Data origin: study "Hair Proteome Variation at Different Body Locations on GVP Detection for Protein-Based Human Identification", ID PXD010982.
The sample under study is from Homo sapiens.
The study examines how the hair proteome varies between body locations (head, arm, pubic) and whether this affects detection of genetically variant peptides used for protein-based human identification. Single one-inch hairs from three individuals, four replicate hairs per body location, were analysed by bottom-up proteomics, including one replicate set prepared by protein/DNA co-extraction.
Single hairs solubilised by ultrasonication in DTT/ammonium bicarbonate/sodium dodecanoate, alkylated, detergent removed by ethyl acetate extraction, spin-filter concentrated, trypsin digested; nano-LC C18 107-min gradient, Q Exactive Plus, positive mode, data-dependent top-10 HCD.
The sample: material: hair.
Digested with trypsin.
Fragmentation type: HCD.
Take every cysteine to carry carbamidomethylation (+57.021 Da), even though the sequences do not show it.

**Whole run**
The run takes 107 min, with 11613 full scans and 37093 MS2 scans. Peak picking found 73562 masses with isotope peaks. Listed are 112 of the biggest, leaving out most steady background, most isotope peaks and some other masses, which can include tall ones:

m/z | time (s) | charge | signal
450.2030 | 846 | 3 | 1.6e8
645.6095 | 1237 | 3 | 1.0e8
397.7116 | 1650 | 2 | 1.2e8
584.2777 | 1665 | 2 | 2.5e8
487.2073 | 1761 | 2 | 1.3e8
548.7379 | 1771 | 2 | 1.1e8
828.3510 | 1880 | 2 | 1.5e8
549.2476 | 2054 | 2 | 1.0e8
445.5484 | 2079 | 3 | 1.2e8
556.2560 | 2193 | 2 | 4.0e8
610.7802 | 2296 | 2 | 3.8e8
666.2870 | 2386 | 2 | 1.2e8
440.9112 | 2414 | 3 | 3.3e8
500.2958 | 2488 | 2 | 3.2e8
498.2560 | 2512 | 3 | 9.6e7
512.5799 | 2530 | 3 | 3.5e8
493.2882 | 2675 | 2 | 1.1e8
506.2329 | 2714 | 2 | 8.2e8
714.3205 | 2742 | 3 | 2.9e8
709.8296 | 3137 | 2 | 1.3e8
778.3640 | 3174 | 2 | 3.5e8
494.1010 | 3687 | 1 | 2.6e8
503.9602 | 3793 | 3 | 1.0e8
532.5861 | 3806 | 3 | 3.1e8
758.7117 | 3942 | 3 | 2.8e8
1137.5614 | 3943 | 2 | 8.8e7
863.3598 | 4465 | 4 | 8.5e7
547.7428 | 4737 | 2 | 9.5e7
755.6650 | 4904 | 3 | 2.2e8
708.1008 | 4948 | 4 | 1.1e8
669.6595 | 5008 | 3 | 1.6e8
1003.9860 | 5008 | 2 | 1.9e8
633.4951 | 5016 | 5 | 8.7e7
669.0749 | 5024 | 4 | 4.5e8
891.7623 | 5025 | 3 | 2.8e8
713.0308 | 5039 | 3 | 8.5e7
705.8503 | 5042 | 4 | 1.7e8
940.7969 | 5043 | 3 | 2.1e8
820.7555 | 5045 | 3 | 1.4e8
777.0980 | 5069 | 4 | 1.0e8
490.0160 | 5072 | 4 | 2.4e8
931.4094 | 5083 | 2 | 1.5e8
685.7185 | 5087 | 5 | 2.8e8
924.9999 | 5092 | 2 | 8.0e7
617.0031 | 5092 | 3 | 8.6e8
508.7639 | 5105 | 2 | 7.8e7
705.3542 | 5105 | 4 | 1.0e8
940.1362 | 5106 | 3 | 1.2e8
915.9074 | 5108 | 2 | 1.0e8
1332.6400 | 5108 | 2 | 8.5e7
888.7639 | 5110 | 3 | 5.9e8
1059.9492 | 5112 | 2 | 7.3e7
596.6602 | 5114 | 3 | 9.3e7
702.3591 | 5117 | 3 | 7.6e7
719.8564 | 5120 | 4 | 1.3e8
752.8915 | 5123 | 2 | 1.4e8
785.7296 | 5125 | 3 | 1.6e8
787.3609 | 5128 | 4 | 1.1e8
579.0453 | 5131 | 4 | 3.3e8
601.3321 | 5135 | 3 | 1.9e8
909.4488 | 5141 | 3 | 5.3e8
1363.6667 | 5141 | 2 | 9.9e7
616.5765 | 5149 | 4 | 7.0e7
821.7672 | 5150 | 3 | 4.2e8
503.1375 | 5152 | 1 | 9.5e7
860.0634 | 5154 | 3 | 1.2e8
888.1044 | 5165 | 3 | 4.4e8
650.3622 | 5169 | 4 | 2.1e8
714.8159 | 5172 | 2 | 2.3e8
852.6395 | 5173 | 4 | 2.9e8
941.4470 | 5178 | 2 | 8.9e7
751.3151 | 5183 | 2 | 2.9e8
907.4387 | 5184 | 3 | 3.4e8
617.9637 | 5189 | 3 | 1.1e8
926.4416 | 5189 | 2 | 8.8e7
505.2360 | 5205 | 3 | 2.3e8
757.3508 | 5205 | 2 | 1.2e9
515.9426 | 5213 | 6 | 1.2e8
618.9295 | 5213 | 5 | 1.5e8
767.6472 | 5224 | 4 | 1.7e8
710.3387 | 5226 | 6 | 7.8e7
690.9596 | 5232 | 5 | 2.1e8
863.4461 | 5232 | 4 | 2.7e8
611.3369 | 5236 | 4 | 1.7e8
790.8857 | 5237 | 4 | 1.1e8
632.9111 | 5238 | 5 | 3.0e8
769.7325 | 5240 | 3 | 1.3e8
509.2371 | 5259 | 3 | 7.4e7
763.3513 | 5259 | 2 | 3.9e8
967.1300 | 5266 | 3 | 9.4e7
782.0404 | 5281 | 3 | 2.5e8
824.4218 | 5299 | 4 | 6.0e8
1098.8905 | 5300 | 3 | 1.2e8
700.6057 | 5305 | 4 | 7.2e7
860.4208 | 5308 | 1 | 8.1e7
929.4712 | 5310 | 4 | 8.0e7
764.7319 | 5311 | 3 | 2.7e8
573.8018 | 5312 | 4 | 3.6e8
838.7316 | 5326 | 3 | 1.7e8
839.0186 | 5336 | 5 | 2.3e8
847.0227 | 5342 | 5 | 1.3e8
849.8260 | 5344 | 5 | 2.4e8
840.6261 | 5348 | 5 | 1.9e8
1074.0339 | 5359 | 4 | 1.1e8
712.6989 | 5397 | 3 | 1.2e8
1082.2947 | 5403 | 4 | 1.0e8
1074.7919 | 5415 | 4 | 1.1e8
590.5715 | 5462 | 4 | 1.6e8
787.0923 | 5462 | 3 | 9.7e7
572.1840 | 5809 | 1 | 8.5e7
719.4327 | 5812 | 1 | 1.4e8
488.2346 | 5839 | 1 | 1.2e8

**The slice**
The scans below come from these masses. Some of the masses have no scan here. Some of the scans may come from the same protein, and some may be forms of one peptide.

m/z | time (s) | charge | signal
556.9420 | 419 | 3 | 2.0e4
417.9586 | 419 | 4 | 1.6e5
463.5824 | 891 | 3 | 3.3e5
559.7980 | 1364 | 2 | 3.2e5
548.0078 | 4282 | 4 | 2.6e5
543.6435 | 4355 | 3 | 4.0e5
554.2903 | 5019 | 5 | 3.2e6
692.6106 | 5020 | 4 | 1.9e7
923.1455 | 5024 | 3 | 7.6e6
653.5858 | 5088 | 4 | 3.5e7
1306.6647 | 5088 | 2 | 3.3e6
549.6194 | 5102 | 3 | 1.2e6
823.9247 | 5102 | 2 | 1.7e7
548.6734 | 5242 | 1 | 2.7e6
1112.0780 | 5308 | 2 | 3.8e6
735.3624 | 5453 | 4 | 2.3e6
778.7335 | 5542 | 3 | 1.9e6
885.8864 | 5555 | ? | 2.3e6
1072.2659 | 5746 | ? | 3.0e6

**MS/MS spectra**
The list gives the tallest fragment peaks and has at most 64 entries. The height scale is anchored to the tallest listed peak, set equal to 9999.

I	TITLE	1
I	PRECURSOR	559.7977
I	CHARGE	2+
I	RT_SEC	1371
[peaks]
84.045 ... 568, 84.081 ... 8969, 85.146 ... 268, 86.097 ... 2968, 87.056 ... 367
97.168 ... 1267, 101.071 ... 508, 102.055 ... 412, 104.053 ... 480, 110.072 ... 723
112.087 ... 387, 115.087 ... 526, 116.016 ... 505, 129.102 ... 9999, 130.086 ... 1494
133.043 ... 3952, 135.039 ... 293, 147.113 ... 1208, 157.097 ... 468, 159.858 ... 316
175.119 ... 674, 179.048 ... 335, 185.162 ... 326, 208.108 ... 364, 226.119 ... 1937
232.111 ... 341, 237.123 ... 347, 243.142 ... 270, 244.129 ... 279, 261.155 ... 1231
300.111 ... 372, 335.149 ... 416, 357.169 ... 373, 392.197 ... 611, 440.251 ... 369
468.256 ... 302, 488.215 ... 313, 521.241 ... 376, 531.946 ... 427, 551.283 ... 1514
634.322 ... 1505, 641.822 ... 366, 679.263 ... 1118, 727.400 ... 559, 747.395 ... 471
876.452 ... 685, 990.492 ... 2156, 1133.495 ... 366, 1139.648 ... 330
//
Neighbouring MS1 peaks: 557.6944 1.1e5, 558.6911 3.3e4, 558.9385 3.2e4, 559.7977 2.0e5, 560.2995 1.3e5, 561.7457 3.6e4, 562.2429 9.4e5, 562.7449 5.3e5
Proposed peptide: KNEILEMNK [99%]
Protein: Keratin, type II cuticular Hb2 (KRT82, Q9NSB4) (or a close relative)
Matched peaks: y(1) +K (147.113); y(2) +N (261.155); y(3) +M (392.197); y(4) +E (521.241); y(5) +L (634.322); y(6) +I (747.395); y(7) +E (876.452); y(8) +N (990.492); b(2) +KN (243.142); b(6) (727.400); y(1)-H2O (129.102); y(1)-NH3 (130.086); y(2)-NH3 (244.129); b(2)-NH3 (226.119); precursor-NH3^2 (551.283); int. LEMN (488.215); Imm-E-H2O (84.045); Imm-K-NH3 (84.081); Imm-L/I (86.097); Imm-N (87.056); Imm-E (102.055); Imm-M (104.053)

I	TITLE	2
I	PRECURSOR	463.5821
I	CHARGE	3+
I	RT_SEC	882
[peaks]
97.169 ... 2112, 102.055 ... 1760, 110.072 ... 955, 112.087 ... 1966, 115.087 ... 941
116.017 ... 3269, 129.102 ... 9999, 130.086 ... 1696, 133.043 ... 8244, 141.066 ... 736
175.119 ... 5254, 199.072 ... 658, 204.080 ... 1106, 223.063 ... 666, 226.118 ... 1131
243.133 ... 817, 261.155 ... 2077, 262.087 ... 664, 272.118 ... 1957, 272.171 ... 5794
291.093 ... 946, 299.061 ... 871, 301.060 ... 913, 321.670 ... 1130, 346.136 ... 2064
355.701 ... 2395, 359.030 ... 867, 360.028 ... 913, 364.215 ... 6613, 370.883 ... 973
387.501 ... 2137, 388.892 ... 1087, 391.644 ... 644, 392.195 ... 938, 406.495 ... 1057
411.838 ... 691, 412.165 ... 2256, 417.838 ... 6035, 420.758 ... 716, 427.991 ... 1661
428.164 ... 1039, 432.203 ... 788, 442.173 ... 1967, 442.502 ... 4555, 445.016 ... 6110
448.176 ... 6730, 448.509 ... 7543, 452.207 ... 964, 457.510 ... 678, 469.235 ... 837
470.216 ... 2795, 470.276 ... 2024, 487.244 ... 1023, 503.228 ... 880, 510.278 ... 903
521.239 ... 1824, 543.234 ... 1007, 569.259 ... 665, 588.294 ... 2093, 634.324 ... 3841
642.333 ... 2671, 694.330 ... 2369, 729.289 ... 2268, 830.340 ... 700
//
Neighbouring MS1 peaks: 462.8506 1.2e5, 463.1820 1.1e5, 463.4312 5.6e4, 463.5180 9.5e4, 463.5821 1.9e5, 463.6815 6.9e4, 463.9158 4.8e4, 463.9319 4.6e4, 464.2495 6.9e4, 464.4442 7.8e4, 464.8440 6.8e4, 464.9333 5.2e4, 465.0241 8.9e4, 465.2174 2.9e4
Compared with scan 1, the neutral mass is about 270.14 Da heavier. Shared peaks include scan 1's y(2), y(3), y(4) and y(5).
Proposed peptide: NRKNEILEMNK [90%]
Protein: Keratin, type II cuticular Hb2 (KRT82, Q9NSB4) (or a close relative)
Matched peaks: y(2) +NK (261.155); y(3) +M (392.195); y(4) +E (521.239); y(5) +L (634.324); b(5) (642.333); b(5)^2 (321.670); y(1)-H2O (129.102); y(1)-NH3 (130.086); y(4)-H2O (503.228); Imm-E (102.055); Imm-R-NH3 (112.087)

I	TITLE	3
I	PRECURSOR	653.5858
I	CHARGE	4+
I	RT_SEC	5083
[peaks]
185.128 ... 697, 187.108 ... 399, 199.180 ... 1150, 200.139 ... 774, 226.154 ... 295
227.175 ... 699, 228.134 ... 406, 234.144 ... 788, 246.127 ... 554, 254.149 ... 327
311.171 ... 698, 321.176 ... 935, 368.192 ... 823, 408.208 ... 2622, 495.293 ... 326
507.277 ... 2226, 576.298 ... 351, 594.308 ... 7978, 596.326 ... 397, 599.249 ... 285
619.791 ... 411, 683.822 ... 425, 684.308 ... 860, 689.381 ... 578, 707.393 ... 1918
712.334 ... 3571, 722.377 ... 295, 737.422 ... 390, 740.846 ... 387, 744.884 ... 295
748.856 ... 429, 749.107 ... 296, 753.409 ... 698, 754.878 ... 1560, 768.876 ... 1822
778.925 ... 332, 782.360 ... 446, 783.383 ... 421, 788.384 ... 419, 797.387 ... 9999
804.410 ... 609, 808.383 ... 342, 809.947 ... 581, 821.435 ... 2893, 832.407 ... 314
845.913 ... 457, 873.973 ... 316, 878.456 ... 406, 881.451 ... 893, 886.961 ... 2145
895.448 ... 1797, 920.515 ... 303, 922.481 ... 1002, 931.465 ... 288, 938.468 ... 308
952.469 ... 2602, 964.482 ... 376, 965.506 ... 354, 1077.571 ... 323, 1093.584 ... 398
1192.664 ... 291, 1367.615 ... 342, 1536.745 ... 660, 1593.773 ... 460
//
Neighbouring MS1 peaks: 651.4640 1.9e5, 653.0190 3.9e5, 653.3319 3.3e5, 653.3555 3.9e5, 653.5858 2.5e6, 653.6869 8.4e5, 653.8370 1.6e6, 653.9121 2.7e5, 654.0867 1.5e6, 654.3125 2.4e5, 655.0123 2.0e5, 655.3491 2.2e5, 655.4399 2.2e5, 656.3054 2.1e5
Proposed peptide: LLEGEEHRLCEGIGPVNISVSSSK selected as M+1 [99%]
Protein: Keratin, type II cuticular Hb2 (KRT82, Q9NSB4) (or a close relative)
Matched peaks: y(2) +SK (234.144); y(3) +S (321.176); y(4) +S (408.208); y(5) +V (507.277); y(6) +S (594.308); y(7) +I (707.393); y(8) +N (821.435); b(2) +LL (227.175); b(7) (808.383); b(8) +R (964.482); b(9) +L (1077.571); b(11)^2 +CE (683.822); b(12)^2 +G (712.334); b(13) +I (1536.745); b(13)^2 (768.876); b(14) +G (1593.773); b(14)^2 (797.387); b(15)^2 +P (845.913); b(16)^2 +V (895.448); b(17)^2 +N (952.469); y(6)-H2O (576.298); y(7)-H2O (689.381); y(8)-NH3 (804.410); b(14)-H2O^2 (788.384); a(2) (199.180); int. SV (187.108); int. NI-CO (200.139); int. NI (228.134); int. GPV (254.149); int. PVN (311.171); int. GPVN (368.192)

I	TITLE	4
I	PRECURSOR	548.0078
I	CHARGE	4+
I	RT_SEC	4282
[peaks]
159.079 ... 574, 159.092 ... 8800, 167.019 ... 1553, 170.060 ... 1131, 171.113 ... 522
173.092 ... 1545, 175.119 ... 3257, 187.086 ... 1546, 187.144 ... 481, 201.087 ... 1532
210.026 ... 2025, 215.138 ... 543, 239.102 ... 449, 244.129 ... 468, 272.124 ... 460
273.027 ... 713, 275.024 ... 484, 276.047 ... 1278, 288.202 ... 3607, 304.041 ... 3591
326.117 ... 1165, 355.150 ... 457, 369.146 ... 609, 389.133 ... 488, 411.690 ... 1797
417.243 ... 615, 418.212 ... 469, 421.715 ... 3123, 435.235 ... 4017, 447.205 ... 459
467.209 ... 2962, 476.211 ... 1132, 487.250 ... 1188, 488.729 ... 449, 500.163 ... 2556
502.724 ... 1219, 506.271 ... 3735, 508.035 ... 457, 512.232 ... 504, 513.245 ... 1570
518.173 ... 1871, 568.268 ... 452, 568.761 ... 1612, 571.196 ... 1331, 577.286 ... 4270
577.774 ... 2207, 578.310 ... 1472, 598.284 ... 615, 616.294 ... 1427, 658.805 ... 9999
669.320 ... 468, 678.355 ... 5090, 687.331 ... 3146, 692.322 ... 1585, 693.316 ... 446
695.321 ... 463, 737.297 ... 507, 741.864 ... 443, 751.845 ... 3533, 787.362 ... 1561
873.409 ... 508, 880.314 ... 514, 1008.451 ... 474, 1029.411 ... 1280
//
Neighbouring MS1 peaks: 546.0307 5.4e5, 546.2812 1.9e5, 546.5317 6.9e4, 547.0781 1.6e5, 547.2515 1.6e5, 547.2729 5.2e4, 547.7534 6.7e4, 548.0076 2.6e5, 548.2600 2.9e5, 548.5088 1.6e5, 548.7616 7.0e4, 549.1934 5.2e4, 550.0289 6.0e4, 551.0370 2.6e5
Proposed peptide: SKAEAEAWYQCRYEELR [99%]
Protein: Keratin, type II cuticular Hb2 (KRT82, Q9NSB4) (or a close relative)
Matched peaks: y(1) +R (175.119); y(2) +L (288.202); y(3) +E (417.243); y(7)^2 (513.245); y(9)^2 +YQ (658.805); y(10)^2 +W (751.845); y(11)^2 +A (787.362); b(5) (487.250); b(5)^2 (244.129); b(6) +E (616.294); b(7) +A (687.331); b(8) +W (873.409); y(5)-NH3 (692.322); y(7)-NH3 (1008.451); y(8)-NH3^2 (568.761); b(6)-H2O (598.284); b(7)-H2O (669.320); int. AE-CO (173.092); int. AE (201.087); int. AEA (272.124); Imm-W (159.092)

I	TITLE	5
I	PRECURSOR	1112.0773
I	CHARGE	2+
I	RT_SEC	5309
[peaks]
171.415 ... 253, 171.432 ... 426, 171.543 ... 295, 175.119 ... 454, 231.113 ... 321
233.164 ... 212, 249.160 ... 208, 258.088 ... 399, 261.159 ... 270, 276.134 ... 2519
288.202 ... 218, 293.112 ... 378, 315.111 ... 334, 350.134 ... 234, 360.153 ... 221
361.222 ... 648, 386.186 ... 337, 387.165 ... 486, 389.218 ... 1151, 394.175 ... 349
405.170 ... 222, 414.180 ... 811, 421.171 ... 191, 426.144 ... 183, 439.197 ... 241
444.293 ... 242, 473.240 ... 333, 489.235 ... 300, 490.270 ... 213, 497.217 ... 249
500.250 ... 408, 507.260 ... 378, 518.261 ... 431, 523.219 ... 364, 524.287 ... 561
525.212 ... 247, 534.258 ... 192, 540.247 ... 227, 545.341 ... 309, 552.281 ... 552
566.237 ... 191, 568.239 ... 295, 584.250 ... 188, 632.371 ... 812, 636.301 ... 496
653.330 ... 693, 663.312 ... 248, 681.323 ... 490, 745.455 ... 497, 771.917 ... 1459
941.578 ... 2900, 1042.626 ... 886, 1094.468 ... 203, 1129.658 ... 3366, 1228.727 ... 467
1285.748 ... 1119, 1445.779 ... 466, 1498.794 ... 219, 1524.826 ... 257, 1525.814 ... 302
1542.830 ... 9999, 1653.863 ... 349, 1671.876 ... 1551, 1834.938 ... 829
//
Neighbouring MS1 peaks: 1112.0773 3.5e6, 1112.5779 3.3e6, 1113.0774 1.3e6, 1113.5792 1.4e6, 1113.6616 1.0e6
Proposed peptide: GAFLYEPCGVSTPVLSTGVLR [99%]
Protein: Keratin, type II cuticular Hb2 (KRT82, Q9NSB4) (or a close relative)
Matched peaks: y(1) +R (175.119); y(2) +L (288.202); y(4) +GV (444.293); y(5) +T (545.341); y(6) +S (632.371); y(7) +L (745.455); y(9) +PV (941.578); y(10) +T (1042.626); y(11) +S (1129.658); y(12) +V (1228.727); y(13) +G (1285.748); y(14) +C (1445.779); y(15) +P (1542.830); y(15)^2 (771.917); y(16) +E (1671.876); y(17) +Y (1834.938); b(3) +GAF (276.134); b(4) +L (389.218); b(5) +Y (552.281); b(6) +E (681.323); y(15)-H2O (1524.826); y(15)-NH3 (1525.814); y(16)-H2O (1653.863); b(6)-H2O (663.312); a(4) (361.222); a(5) (524.287); a(6) (653.330); int. FL-CO (233.164); int. FL (261.159); int. YE (293.112); int. PCG (315.111); int. PCGV (414.180)

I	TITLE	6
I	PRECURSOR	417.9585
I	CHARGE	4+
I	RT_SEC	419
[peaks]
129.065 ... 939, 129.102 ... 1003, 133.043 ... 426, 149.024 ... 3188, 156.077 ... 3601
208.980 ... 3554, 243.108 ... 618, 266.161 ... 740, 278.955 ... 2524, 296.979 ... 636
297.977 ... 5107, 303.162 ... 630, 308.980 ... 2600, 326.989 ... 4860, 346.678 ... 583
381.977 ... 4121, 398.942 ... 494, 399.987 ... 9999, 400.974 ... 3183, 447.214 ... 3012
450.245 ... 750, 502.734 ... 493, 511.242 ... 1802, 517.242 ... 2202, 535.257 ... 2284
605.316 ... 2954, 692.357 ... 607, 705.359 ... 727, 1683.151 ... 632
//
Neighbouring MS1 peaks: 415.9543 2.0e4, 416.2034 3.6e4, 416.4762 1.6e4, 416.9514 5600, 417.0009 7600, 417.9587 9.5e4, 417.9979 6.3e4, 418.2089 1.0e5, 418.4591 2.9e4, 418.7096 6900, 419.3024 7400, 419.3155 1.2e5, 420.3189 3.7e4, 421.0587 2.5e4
Proposed peptide: KSSMTLGAGGSSPSHKH [99%]
Protein: Keratin, type II cuticular Hb2 (KRT82, Q9NSB4) (or a close relative)
Matched peaks: y(1) +H (156.077); y(5) (605.316); y(6) +S (692.357); y(6)^2 (346.678); y(9)^2 +GGS (447.214); y(11)^2 +GA (511.242); b(3) +KSS (303.162); b(5) +MT (535.257); b(7) +LG (705.359); y(2)-H2O (266.161); y(11)-NH3^2 (502.734); b(5)-H2O (517.242); int. GAGG (243.108); int. PSHK (450.245)

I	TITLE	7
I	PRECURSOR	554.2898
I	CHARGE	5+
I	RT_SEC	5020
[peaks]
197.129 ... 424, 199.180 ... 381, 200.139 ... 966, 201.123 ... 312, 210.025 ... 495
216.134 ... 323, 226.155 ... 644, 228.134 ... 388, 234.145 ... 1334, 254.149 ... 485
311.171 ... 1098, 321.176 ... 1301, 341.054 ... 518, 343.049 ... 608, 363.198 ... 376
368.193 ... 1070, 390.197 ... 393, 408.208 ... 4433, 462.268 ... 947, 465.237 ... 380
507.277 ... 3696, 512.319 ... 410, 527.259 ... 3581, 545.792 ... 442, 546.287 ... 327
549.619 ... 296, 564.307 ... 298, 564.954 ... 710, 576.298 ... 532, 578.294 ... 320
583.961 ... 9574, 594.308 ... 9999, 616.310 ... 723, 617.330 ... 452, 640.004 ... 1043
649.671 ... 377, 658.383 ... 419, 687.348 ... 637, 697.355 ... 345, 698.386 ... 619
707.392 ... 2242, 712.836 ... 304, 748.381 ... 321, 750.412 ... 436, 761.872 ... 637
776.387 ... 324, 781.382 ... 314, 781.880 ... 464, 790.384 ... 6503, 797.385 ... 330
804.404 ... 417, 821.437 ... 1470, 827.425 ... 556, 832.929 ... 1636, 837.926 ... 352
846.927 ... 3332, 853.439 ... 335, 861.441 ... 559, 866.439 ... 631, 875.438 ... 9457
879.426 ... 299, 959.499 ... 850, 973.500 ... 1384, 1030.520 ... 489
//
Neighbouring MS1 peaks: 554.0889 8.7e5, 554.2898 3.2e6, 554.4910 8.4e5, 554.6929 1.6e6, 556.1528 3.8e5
Proposed peptide: RLLEGEEHRLCEGIGPVNISVSSSK selected as M+1 [99%]
Protein: Keratin, type II cuticular Hb2 (KRT82, Q9NSB4) (or a close relative)
Matched peaks: y(2) +SK (234.145); y(3) +S (321.176); y(4) +S (408.208); y(5) +V (507.277); y(6) +S (594.308); y(7) +I (707.392); y(8) +N (821.437); b(4) (512.319); b(6) +GE (698.386); b(7) +E (827.425); b(11)^2 (697.355); b(11)^3 (465.237); b(12)^2 +E (761.872); b(13)^2 +G (790.384); b(13)^3 (527.259); b(14)^2 +I (846.927); b(14)^3 (564.954); b(15)^2 +G (875.438); b(15)^3 (583.961); b(16)^3 +P (616.310); b(17)^2 +V (973.500); b(18)^2 +N (1030.520); b(18)^3 (687.348); y(2)-H2O (216.134); y(4)-H2O (390.197); y(6)-H2O (576.298); y(8)-NH3 (804.404); b(13)-H2O^2 (781.382); b(14)-H2O^2 (837.926); b(15)-H2O^2 (866.439); int. PV (197.129); int. NI-CO (200.139); int. IS (201.123); int. NI (228.134); int. GPV (254.149); int. PVN (311.171); int. GPVN (368.193); b(13)-H2O^2+i (781.880)

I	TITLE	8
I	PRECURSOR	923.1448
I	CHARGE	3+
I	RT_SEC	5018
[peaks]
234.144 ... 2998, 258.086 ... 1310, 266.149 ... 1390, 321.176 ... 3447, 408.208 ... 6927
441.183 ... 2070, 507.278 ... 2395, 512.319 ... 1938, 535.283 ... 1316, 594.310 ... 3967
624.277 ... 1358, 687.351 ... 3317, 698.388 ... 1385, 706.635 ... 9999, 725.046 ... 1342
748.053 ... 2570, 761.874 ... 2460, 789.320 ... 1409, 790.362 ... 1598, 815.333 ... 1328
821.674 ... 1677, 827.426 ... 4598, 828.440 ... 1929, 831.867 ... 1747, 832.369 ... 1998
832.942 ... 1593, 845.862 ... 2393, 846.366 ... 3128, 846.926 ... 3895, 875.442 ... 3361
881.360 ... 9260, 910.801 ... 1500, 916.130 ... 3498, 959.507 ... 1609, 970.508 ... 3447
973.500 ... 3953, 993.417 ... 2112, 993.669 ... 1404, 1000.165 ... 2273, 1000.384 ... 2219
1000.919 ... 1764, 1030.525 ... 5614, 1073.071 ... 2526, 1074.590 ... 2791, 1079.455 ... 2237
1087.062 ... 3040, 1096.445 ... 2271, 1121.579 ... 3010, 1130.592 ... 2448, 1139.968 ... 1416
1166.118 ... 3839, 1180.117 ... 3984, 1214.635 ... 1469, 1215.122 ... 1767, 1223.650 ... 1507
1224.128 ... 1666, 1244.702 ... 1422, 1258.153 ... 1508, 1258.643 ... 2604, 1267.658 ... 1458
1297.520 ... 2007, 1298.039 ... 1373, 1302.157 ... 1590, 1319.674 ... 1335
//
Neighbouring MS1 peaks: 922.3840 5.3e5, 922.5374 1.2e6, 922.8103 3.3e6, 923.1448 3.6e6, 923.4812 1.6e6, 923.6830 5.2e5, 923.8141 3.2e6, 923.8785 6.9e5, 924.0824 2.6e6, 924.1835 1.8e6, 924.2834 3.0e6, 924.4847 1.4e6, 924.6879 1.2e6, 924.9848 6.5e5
Proposed peptide: RLLEGEEHRLCEGIGPVNISVSSSK selected as M+1 [99%]
Protein: Keratin, type II cuticular Hb2 (KRT82, Q9NSB4) (or a close relative)
Matched peaks: y(2) +SK (234.144); y(3) +S (321.176); y(4) +S (408.208); y(5) +V (507.278); y(6) +S (594.310); y(11) (1074.590); y(13) +GI (1244.702); y(18)^2 (970.508); b(4) (512.319); b(6) +GE (698.388); b(7) +E (827.426); b(12)^2 (761.874); b(14)^2 +GI (846.926); b(15)^2 +G (875.442); b(17)^2 +PV (973.500); b(18)^2 +N (1030.525); b(19)^2 +I (1087.062); b(20)^2 +S (1130.592); b(21)^2 +V (1180.117); b(22)^2 +S (1223.650); b(20)-H2O^2 (1121.579); b(22)-H2O^2 (1214.635); b(22)-NH3^2 (1215.122); b(23)-H2O^2 (1258.153); b(23)-NH3^2 (1258.643); b(24)-NH3^2 (1302.157)

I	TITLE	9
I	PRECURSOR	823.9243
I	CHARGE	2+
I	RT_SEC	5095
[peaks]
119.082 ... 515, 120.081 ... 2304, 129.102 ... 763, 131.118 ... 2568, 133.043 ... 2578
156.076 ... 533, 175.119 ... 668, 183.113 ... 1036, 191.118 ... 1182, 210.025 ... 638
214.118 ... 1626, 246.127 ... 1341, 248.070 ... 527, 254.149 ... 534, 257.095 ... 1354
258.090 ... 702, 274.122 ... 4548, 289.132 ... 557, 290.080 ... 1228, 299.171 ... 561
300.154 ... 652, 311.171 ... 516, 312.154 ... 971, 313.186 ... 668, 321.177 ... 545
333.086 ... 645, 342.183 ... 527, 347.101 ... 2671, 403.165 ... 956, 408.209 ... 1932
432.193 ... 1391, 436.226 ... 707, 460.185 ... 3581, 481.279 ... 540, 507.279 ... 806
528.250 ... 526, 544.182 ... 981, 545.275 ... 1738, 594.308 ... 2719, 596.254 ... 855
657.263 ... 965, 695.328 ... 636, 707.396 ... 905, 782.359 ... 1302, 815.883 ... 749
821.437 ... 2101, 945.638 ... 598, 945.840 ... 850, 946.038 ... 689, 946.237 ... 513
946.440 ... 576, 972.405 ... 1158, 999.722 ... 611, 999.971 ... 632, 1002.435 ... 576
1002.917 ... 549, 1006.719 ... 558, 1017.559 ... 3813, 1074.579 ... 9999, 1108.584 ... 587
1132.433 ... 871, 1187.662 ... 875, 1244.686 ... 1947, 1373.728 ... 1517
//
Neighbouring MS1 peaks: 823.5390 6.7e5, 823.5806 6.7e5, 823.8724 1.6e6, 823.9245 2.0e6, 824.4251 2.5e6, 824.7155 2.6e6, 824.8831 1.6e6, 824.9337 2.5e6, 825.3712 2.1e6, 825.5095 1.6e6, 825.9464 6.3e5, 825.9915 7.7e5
Proposed peptide: LCEGIGPVNISVSSSK [99%]
Protein: Keratin, type II cuticular Hb2 (KRT82, Q9NSB4) (or a close relative)
Matched peaks: y(3) +SSK (321.177); y(4) +S (408.209); y(5) +V (507.279); y(6) +S (594.308); y(7) +I (707.396); y(8) +N (821.437); y(10) +PV (1017.559); y(11) +G (1074.579); y(12) +I (1187.662); y(13) +G (1244.686); y(14) +E (1373.728); b(2) +LC (274.122); b(3) +E (403.165); b(4) +G (460.185); y(1)-H2O (129.102); a(2) (246.127); a(4) (432.193); int. VN (214.118); int. GPV (254.149); int. CE (290.080); int. EGI (300.154); int. PVN (311.171); int. CEG (347.101); Imm-C(cam) (133.043)

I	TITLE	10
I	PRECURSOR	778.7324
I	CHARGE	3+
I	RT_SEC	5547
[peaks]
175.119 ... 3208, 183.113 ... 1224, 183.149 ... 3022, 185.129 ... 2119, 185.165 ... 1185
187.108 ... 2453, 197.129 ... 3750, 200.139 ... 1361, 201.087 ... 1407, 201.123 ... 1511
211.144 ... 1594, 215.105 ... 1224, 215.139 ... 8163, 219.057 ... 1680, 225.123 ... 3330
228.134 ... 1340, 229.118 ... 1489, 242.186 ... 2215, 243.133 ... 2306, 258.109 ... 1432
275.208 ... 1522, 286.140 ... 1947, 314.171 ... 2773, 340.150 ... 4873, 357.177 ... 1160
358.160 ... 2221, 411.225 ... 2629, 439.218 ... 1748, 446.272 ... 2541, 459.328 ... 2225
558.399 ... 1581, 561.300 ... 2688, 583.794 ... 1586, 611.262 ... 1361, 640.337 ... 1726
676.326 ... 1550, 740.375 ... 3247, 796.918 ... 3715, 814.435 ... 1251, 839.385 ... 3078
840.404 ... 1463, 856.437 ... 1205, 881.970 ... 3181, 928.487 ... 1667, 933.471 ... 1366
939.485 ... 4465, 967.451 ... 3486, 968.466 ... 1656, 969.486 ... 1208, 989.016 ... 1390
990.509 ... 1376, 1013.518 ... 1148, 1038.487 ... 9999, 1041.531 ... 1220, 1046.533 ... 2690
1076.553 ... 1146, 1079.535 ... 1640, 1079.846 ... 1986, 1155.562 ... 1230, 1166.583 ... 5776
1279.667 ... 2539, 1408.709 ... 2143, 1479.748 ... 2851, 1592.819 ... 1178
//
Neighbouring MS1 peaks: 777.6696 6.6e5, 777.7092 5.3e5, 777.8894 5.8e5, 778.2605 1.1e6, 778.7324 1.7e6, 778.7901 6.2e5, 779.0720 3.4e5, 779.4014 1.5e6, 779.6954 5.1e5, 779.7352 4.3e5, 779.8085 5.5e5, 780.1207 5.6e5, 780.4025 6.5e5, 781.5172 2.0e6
Proposed peptide: ELDVDGIIAEIKAQYDDIASR [99%]
Protein: Keratin, type II cuticular Hb2 (KRT82, Q9NSB4) (or a close relative)
Matched peaks: y(1) +R (175.119); y(4) +IAS (446.272); y(5) +D (561.300); y(6) +D (676.326); y(7) +Y (839.385); y(8) +Q (967.451); y(9) +A (1038.487); y(10) +K (1166.583); y(10)^2 (583.794); y(11) +I (1279.667); y(11)^2 (640.337); y(12) +E (1408.709); y(13) +A (1479.748); y(13)^2 (740.375); y(14) +I (1592.819); y(14)^2 (796.918); y(16)^2 +GI (881.970); y(17)^2 +D (939.485); y(18)^2 +V (989.016); y(19)^2 +D (1046.533); b(2) +EL (243.133); b(3) +D (358.160); b(2)-H2O (225.123); b(3)-H2O (340.150); b(4)-H2O (439.218); b(6)-H2O (611.262); a(2) (215.139); int. IA (185.129); int. KA (200.139); int. AE (201.087); int. LD-CO (201.123); int. LD (229.118); int. IK (242.186); int. DGI (286.140); int. IAE (314.171)

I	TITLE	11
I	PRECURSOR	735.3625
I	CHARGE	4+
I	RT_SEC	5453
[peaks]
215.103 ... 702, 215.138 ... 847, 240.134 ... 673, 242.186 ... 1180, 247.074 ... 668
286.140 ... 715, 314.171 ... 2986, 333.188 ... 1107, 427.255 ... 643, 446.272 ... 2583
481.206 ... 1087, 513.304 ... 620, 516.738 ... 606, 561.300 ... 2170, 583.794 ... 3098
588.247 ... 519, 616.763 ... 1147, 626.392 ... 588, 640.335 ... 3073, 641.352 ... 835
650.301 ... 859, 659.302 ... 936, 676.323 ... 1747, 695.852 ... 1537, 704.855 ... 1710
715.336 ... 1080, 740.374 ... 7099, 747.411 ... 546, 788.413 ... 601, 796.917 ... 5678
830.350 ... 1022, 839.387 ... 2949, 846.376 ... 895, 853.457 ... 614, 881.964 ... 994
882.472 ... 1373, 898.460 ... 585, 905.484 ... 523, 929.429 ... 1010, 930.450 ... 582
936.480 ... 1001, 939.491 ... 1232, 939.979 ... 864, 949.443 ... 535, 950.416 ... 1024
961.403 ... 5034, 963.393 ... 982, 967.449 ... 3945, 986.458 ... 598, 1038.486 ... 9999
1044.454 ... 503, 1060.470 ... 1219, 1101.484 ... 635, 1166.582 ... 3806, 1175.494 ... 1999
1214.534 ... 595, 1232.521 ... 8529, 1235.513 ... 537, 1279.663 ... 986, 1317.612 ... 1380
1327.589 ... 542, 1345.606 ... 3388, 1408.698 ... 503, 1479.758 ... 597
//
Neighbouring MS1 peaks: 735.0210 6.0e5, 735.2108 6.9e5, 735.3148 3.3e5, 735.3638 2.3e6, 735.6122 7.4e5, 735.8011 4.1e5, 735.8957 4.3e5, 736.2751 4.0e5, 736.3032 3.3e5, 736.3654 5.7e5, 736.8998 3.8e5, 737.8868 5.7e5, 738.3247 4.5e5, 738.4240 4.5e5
Proposed peptide: MDNSRELDVDGIIAEIKAQYDDIASR selected as M+1 [99%]
Protein: Keratin, type II cuticular Hb2 (KRT82, Q9NSB4) (or a close relative)
Matched peaks: y(3) +ASR (333.188); y(4) +I (446.272); y(5) +D (561.300); y(6) +D (676.323); y(7) +Y (839.387); y(8) +Q (967.449); y(9) +A (1038.486); y(10) +K (1166.582); y(10)^2 (583.794); y(11) +I (1279.663); y(11)^2 (640.335); y(12) +E (1408.698); y(12)^2 (704.855); y(13) +A (1479.758); y(13)^2 (740.374); y(14)^2 +I (796.917); y(15)^2 +I (853.457); y(16)^2 +G (881.964); y(17)^2 +D (939.491); b(2) +MD (247.074); b(7) (846.376); b(8) +D (961.403); b(8)^2 (481.206); b(9) +V (1060.470); b(10) +D (1175.494); b(10)^2 (588.247); b(11) +G (1232.521); b(11)^2 (616.763); b(12) +I (1345.606); y(6)-NH3 (659.302); y(8)-H2O (949.443); y(8)-NH3 (950.416); y(12)-H2O^2 (695.852); y(14)-NH3^2 (788.413); b(12)-H2O (1327.589); a(12) (1317.612); int. DV (215.103); int. IK (242.186); int. DGI (286.140); int. IAE (314.171); int. IIAE (427.255); y(16)^2+i (882.472)

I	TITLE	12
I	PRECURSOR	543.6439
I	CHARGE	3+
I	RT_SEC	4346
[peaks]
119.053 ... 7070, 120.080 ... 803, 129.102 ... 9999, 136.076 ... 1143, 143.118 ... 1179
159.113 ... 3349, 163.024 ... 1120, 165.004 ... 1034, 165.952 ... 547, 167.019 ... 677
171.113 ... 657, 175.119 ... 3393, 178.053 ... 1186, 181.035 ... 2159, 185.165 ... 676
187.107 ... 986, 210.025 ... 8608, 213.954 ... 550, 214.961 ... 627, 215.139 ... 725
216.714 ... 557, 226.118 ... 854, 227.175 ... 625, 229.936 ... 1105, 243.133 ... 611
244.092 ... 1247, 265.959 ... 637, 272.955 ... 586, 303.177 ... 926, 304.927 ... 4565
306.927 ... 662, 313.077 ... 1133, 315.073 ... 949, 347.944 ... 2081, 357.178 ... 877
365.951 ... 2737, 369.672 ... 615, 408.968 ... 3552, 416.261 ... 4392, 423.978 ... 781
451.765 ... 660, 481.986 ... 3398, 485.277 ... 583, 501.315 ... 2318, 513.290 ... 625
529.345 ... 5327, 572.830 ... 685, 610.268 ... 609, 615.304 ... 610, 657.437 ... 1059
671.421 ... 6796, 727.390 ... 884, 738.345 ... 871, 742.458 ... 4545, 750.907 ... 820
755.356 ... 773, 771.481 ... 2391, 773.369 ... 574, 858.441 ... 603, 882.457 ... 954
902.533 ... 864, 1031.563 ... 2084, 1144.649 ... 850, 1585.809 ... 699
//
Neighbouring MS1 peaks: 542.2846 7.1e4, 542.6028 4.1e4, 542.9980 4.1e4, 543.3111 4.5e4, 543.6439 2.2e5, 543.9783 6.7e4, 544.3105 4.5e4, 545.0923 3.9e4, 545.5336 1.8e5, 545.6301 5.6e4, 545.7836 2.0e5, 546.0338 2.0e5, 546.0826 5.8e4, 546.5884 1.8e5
Relative to scan 1, this peptide measures about 510.33 Da heavier. Shared peaks include that scan's b(6). Moved by the same mass: scan 1's y(1) to 657.437 (y(5) here), y(2) to 771.481 (y(6) here), y(3) to 902.533 (y(7) here), y(4) to 1031.563 (y(8) here), y(5) to 1144.649 (y(9) here).
Proposed peptide: KNEILEMNKLIQR [99%]
Protein: Keratin, type II cuticular Hb2 (KRT82, Q9NSB4) (or a close relative)
Matched peaks: y(1) +R (175.119); y(2) +Q (303.177); y(3) +I (416.261); y(4) +L (529.345); y(5) +K (657.437); y(6) +N (771.481); y(7) +M (902.533); y(7)^2 (451.765); y(8) +E (1031.563); y(9) +L (1144.649); y(9)^2 (572.830); y(12)^2 +NEI (750.907); b(4) (485.277); b(6) +LE (727.390); b(7) +M (858.441); b(2)-NH3 (226.118); int. NEI (357.178)

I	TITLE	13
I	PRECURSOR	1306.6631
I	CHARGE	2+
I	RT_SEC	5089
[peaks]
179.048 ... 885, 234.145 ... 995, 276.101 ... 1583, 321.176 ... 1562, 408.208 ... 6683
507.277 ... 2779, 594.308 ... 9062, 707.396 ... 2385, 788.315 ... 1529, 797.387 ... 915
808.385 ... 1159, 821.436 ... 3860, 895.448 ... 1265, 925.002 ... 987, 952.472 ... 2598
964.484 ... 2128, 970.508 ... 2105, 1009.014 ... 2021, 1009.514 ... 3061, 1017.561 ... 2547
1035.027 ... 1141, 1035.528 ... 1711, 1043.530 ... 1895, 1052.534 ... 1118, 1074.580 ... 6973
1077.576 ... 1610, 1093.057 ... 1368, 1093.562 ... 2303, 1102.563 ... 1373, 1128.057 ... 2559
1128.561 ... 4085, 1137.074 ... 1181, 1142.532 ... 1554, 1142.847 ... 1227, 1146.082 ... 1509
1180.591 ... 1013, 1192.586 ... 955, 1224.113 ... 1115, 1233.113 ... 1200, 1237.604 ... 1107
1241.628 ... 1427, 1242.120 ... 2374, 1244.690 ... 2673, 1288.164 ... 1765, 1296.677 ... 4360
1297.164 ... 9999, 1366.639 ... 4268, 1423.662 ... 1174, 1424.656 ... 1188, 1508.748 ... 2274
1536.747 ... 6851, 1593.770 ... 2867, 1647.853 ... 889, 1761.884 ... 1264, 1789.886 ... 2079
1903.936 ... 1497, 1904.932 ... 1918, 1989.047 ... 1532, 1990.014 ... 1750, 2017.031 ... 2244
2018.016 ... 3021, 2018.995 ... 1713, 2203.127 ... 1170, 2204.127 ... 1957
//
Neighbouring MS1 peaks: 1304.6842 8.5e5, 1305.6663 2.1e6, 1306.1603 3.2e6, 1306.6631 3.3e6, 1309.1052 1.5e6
Proposed peptide: LLEGEEHRLCEGIGPVNISVSSSK selected as M+2 [99%]
Protein: Keratin, type II cuticular Hb2 (KRT82, Q9NSB4) (or a close relative)
Matched peaks: y(2) +SK (234.145); y(3) +S (321.176); y(4) +S (408.208); y(5) +V (507.277); y(6) +S (594.308); y(7) +I (707.396); y(8) +N (821.436); y(10) +PV (1017.561); y(11) +G (1074.580); y(13) +GI (1244.690); y(18)^2 (970.508); y(19)^2 +E (1035.027); y(21)^2 +GE (1128.057); y(22)^2 +E (1192.586); b(7) (808.385); b(8) +R (964.484); b(9) +L (1077.576); b(10) +C (1237.604); b(11) +E (1366.639); b(12) +G (1423.662); b(13) +I (1536.747); b(14) +G (1593.770); b(14)^2 (797.387); b(16) +PV (1789.886); b(16)^2 (895.448); b(17) +N (1903.936); b(17)^2 (952.472); b(18) +I (2017.031); b(18)^2 (1009.014); b(19)^2 +S (1052.534); b(20) +V (2203.127); b(19)-H2O^2 (1043.530); b(20)-H2O^2 (1093.057); b(20)-NH3^2 (1093.562); b(21)-NH3^2 (1137.074); b(22)-NH3^2 (1180.591); b(23)-NH3^2 (1224.113); a(13) (1508.748); precursor-H2O^2 (1296.677); precursor-NH3^2 (1297.164); b(18)^2+i (1009.514); y(19)^2+i (1035.528); y(21)^2+i (1128.561); b(12)+i (1424.656); b(17)+i (1904.932); b(20)+i (2204.127)

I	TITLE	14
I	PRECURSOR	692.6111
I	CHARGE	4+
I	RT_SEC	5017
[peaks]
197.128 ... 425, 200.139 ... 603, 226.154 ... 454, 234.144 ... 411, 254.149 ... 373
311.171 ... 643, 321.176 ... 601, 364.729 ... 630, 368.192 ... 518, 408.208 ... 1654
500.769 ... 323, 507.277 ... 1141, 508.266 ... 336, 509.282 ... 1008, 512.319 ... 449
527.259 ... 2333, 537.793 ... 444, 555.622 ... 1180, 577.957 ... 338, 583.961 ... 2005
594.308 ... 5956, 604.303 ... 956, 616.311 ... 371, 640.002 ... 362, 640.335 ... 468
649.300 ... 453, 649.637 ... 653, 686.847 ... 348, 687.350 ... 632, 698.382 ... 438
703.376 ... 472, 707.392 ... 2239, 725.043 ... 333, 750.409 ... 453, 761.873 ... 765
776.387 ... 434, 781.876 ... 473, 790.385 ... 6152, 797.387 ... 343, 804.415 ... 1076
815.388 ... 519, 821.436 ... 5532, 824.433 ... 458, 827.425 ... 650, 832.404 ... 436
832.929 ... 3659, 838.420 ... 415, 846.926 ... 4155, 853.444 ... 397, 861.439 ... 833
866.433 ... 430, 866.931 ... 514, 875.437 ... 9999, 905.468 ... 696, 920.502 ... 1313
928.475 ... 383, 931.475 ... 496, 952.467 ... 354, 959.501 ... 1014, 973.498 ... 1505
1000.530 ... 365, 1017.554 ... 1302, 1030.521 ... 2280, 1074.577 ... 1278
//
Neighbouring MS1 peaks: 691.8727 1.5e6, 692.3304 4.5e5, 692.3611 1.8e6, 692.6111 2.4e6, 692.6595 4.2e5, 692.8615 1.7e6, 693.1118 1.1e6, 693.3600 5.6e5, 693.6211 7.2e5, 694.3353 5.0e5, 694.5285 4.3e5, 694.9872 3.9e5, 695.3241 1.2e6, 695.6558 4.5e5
Proposed peptide: RLLEGEEHRLCEGIGPVNISVSSSK selected as M+1 [99%]
Protein: Keratin, type II cuticular Hb2 (KRT82, Q9NSB4) (or a close relative)
Matched peaks: y(2) +SK (234.144); y(3) +S (321.176); y(4) +S (408.208); y(5) +V (507.277); y(6) +S (594.308); y(7) +I (707.392); y(8) +N (821.436); y(9) +V (920.502); y(10) +P (1017.554); y(10)^2 (509.282); y(11) +G (1074.577); y(11)^2 (537.793); b(4) (512.319); b(6) +GE (698.382); b(7) +E (827.425); b(12)^2 (761.873); b(13)^2 +G (790.385); b(13)^3 (527.259); b(14)^2 +I (846.926); b(15)^2 +G (875.437); b(15)^3 (583.961); b(16)^3 +P (616.311); b(17)^2 +V (973.498); b(18)^2 +N (1030.521); b(18)^3 (687.350); b(19)^3 +I (725.043); y(8)-NH3 (804.415); y(10)-NH3 (1000.530); y(10)-NH3^2 (500.769); b(13)-NH3^2 (781.876); b(14)-NH3^2 (838.420); b(15)-H2O^2 (866.433); b(15)-NH3^2 (866.931); int. PV (197.128); int. GPV (254.149); int. PVN (311.171); int. GPVN (368.192)

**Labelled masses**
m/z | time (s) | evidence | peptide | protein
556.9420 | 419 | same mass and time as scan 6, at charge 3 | KSSMTLGAGGSSPSHKH | KRT82 (or a close relative)
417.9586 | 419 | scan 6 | KSSMTLGAGGSSPSHKH | KRT82 (or a close relative)
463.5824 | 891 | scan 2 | NRKNEILEMNK | KRT82 (or a close relative)
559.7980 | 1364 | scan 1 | KNEILEMNK | KRT82 (or a close relative)
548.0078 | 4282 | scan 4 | SKAEAEAWYQCRYEELR | KRT82 (or a close relative)
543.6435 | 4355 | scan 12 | KNEILEMNKLIQR | KRT82 (or a close relative)
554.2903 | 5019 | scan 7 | RLLEGEEHRLCEGIGPVNISVSSSK selected as M+1 | KRT82 (or a close relative)
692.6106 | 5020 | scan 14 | RLLEGEEHRLCEGIGPVNISVSSSK selected as M+1 | KRT82 (or a close relative)
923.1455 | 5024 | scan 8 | RLLEGEEHRLCEGIGPVNISVSSSK selected as M+1 | KRT82 (or a close relative)
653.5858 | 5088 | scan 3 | LLEGEEHRLCEGIGPVNISVSSSK selected as M+1 | KRT82 (or a close relative)
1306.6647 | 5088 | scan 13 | LLEGEEHRLCEGIGPVNISVSSSK selected as M+2 | KRT82 (or a close relative)
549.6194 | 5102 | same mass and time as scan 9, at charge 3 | LCEGIGPVNISVSSSK | KRT82 (or a close relative)
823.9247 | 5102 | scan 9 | LCEGIGPVNISVSSSK | KRT82 (or a close relative)
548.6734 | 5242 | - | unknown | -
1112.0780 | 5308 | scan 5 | GAFLYEPCGVSTPVLSTGVLR | KRT82 (or a close relative)
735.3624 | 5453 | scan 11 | MDNSRELDVDGIIAEIKAQYDDIASR selected as M+1 | KRT82 (or a close relative)
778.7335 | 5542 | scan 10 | ELDVDGIIAEIKAQYDDIASR | KRT82 (or a close relative)
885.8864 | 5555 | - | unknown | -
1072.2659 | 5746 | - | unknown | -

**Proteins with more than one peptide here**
- Scans 1, 2, 3, 4, 5, 6, 7, 8, 9, 10, 11, 12, 13 and 14: 11 peptides of Keratin, type II cuticular Hb2 (KRT82, Q9NSB4). These scans cover residues 277-319, 331-345, 422-467 and 497-513 of its 513 residues.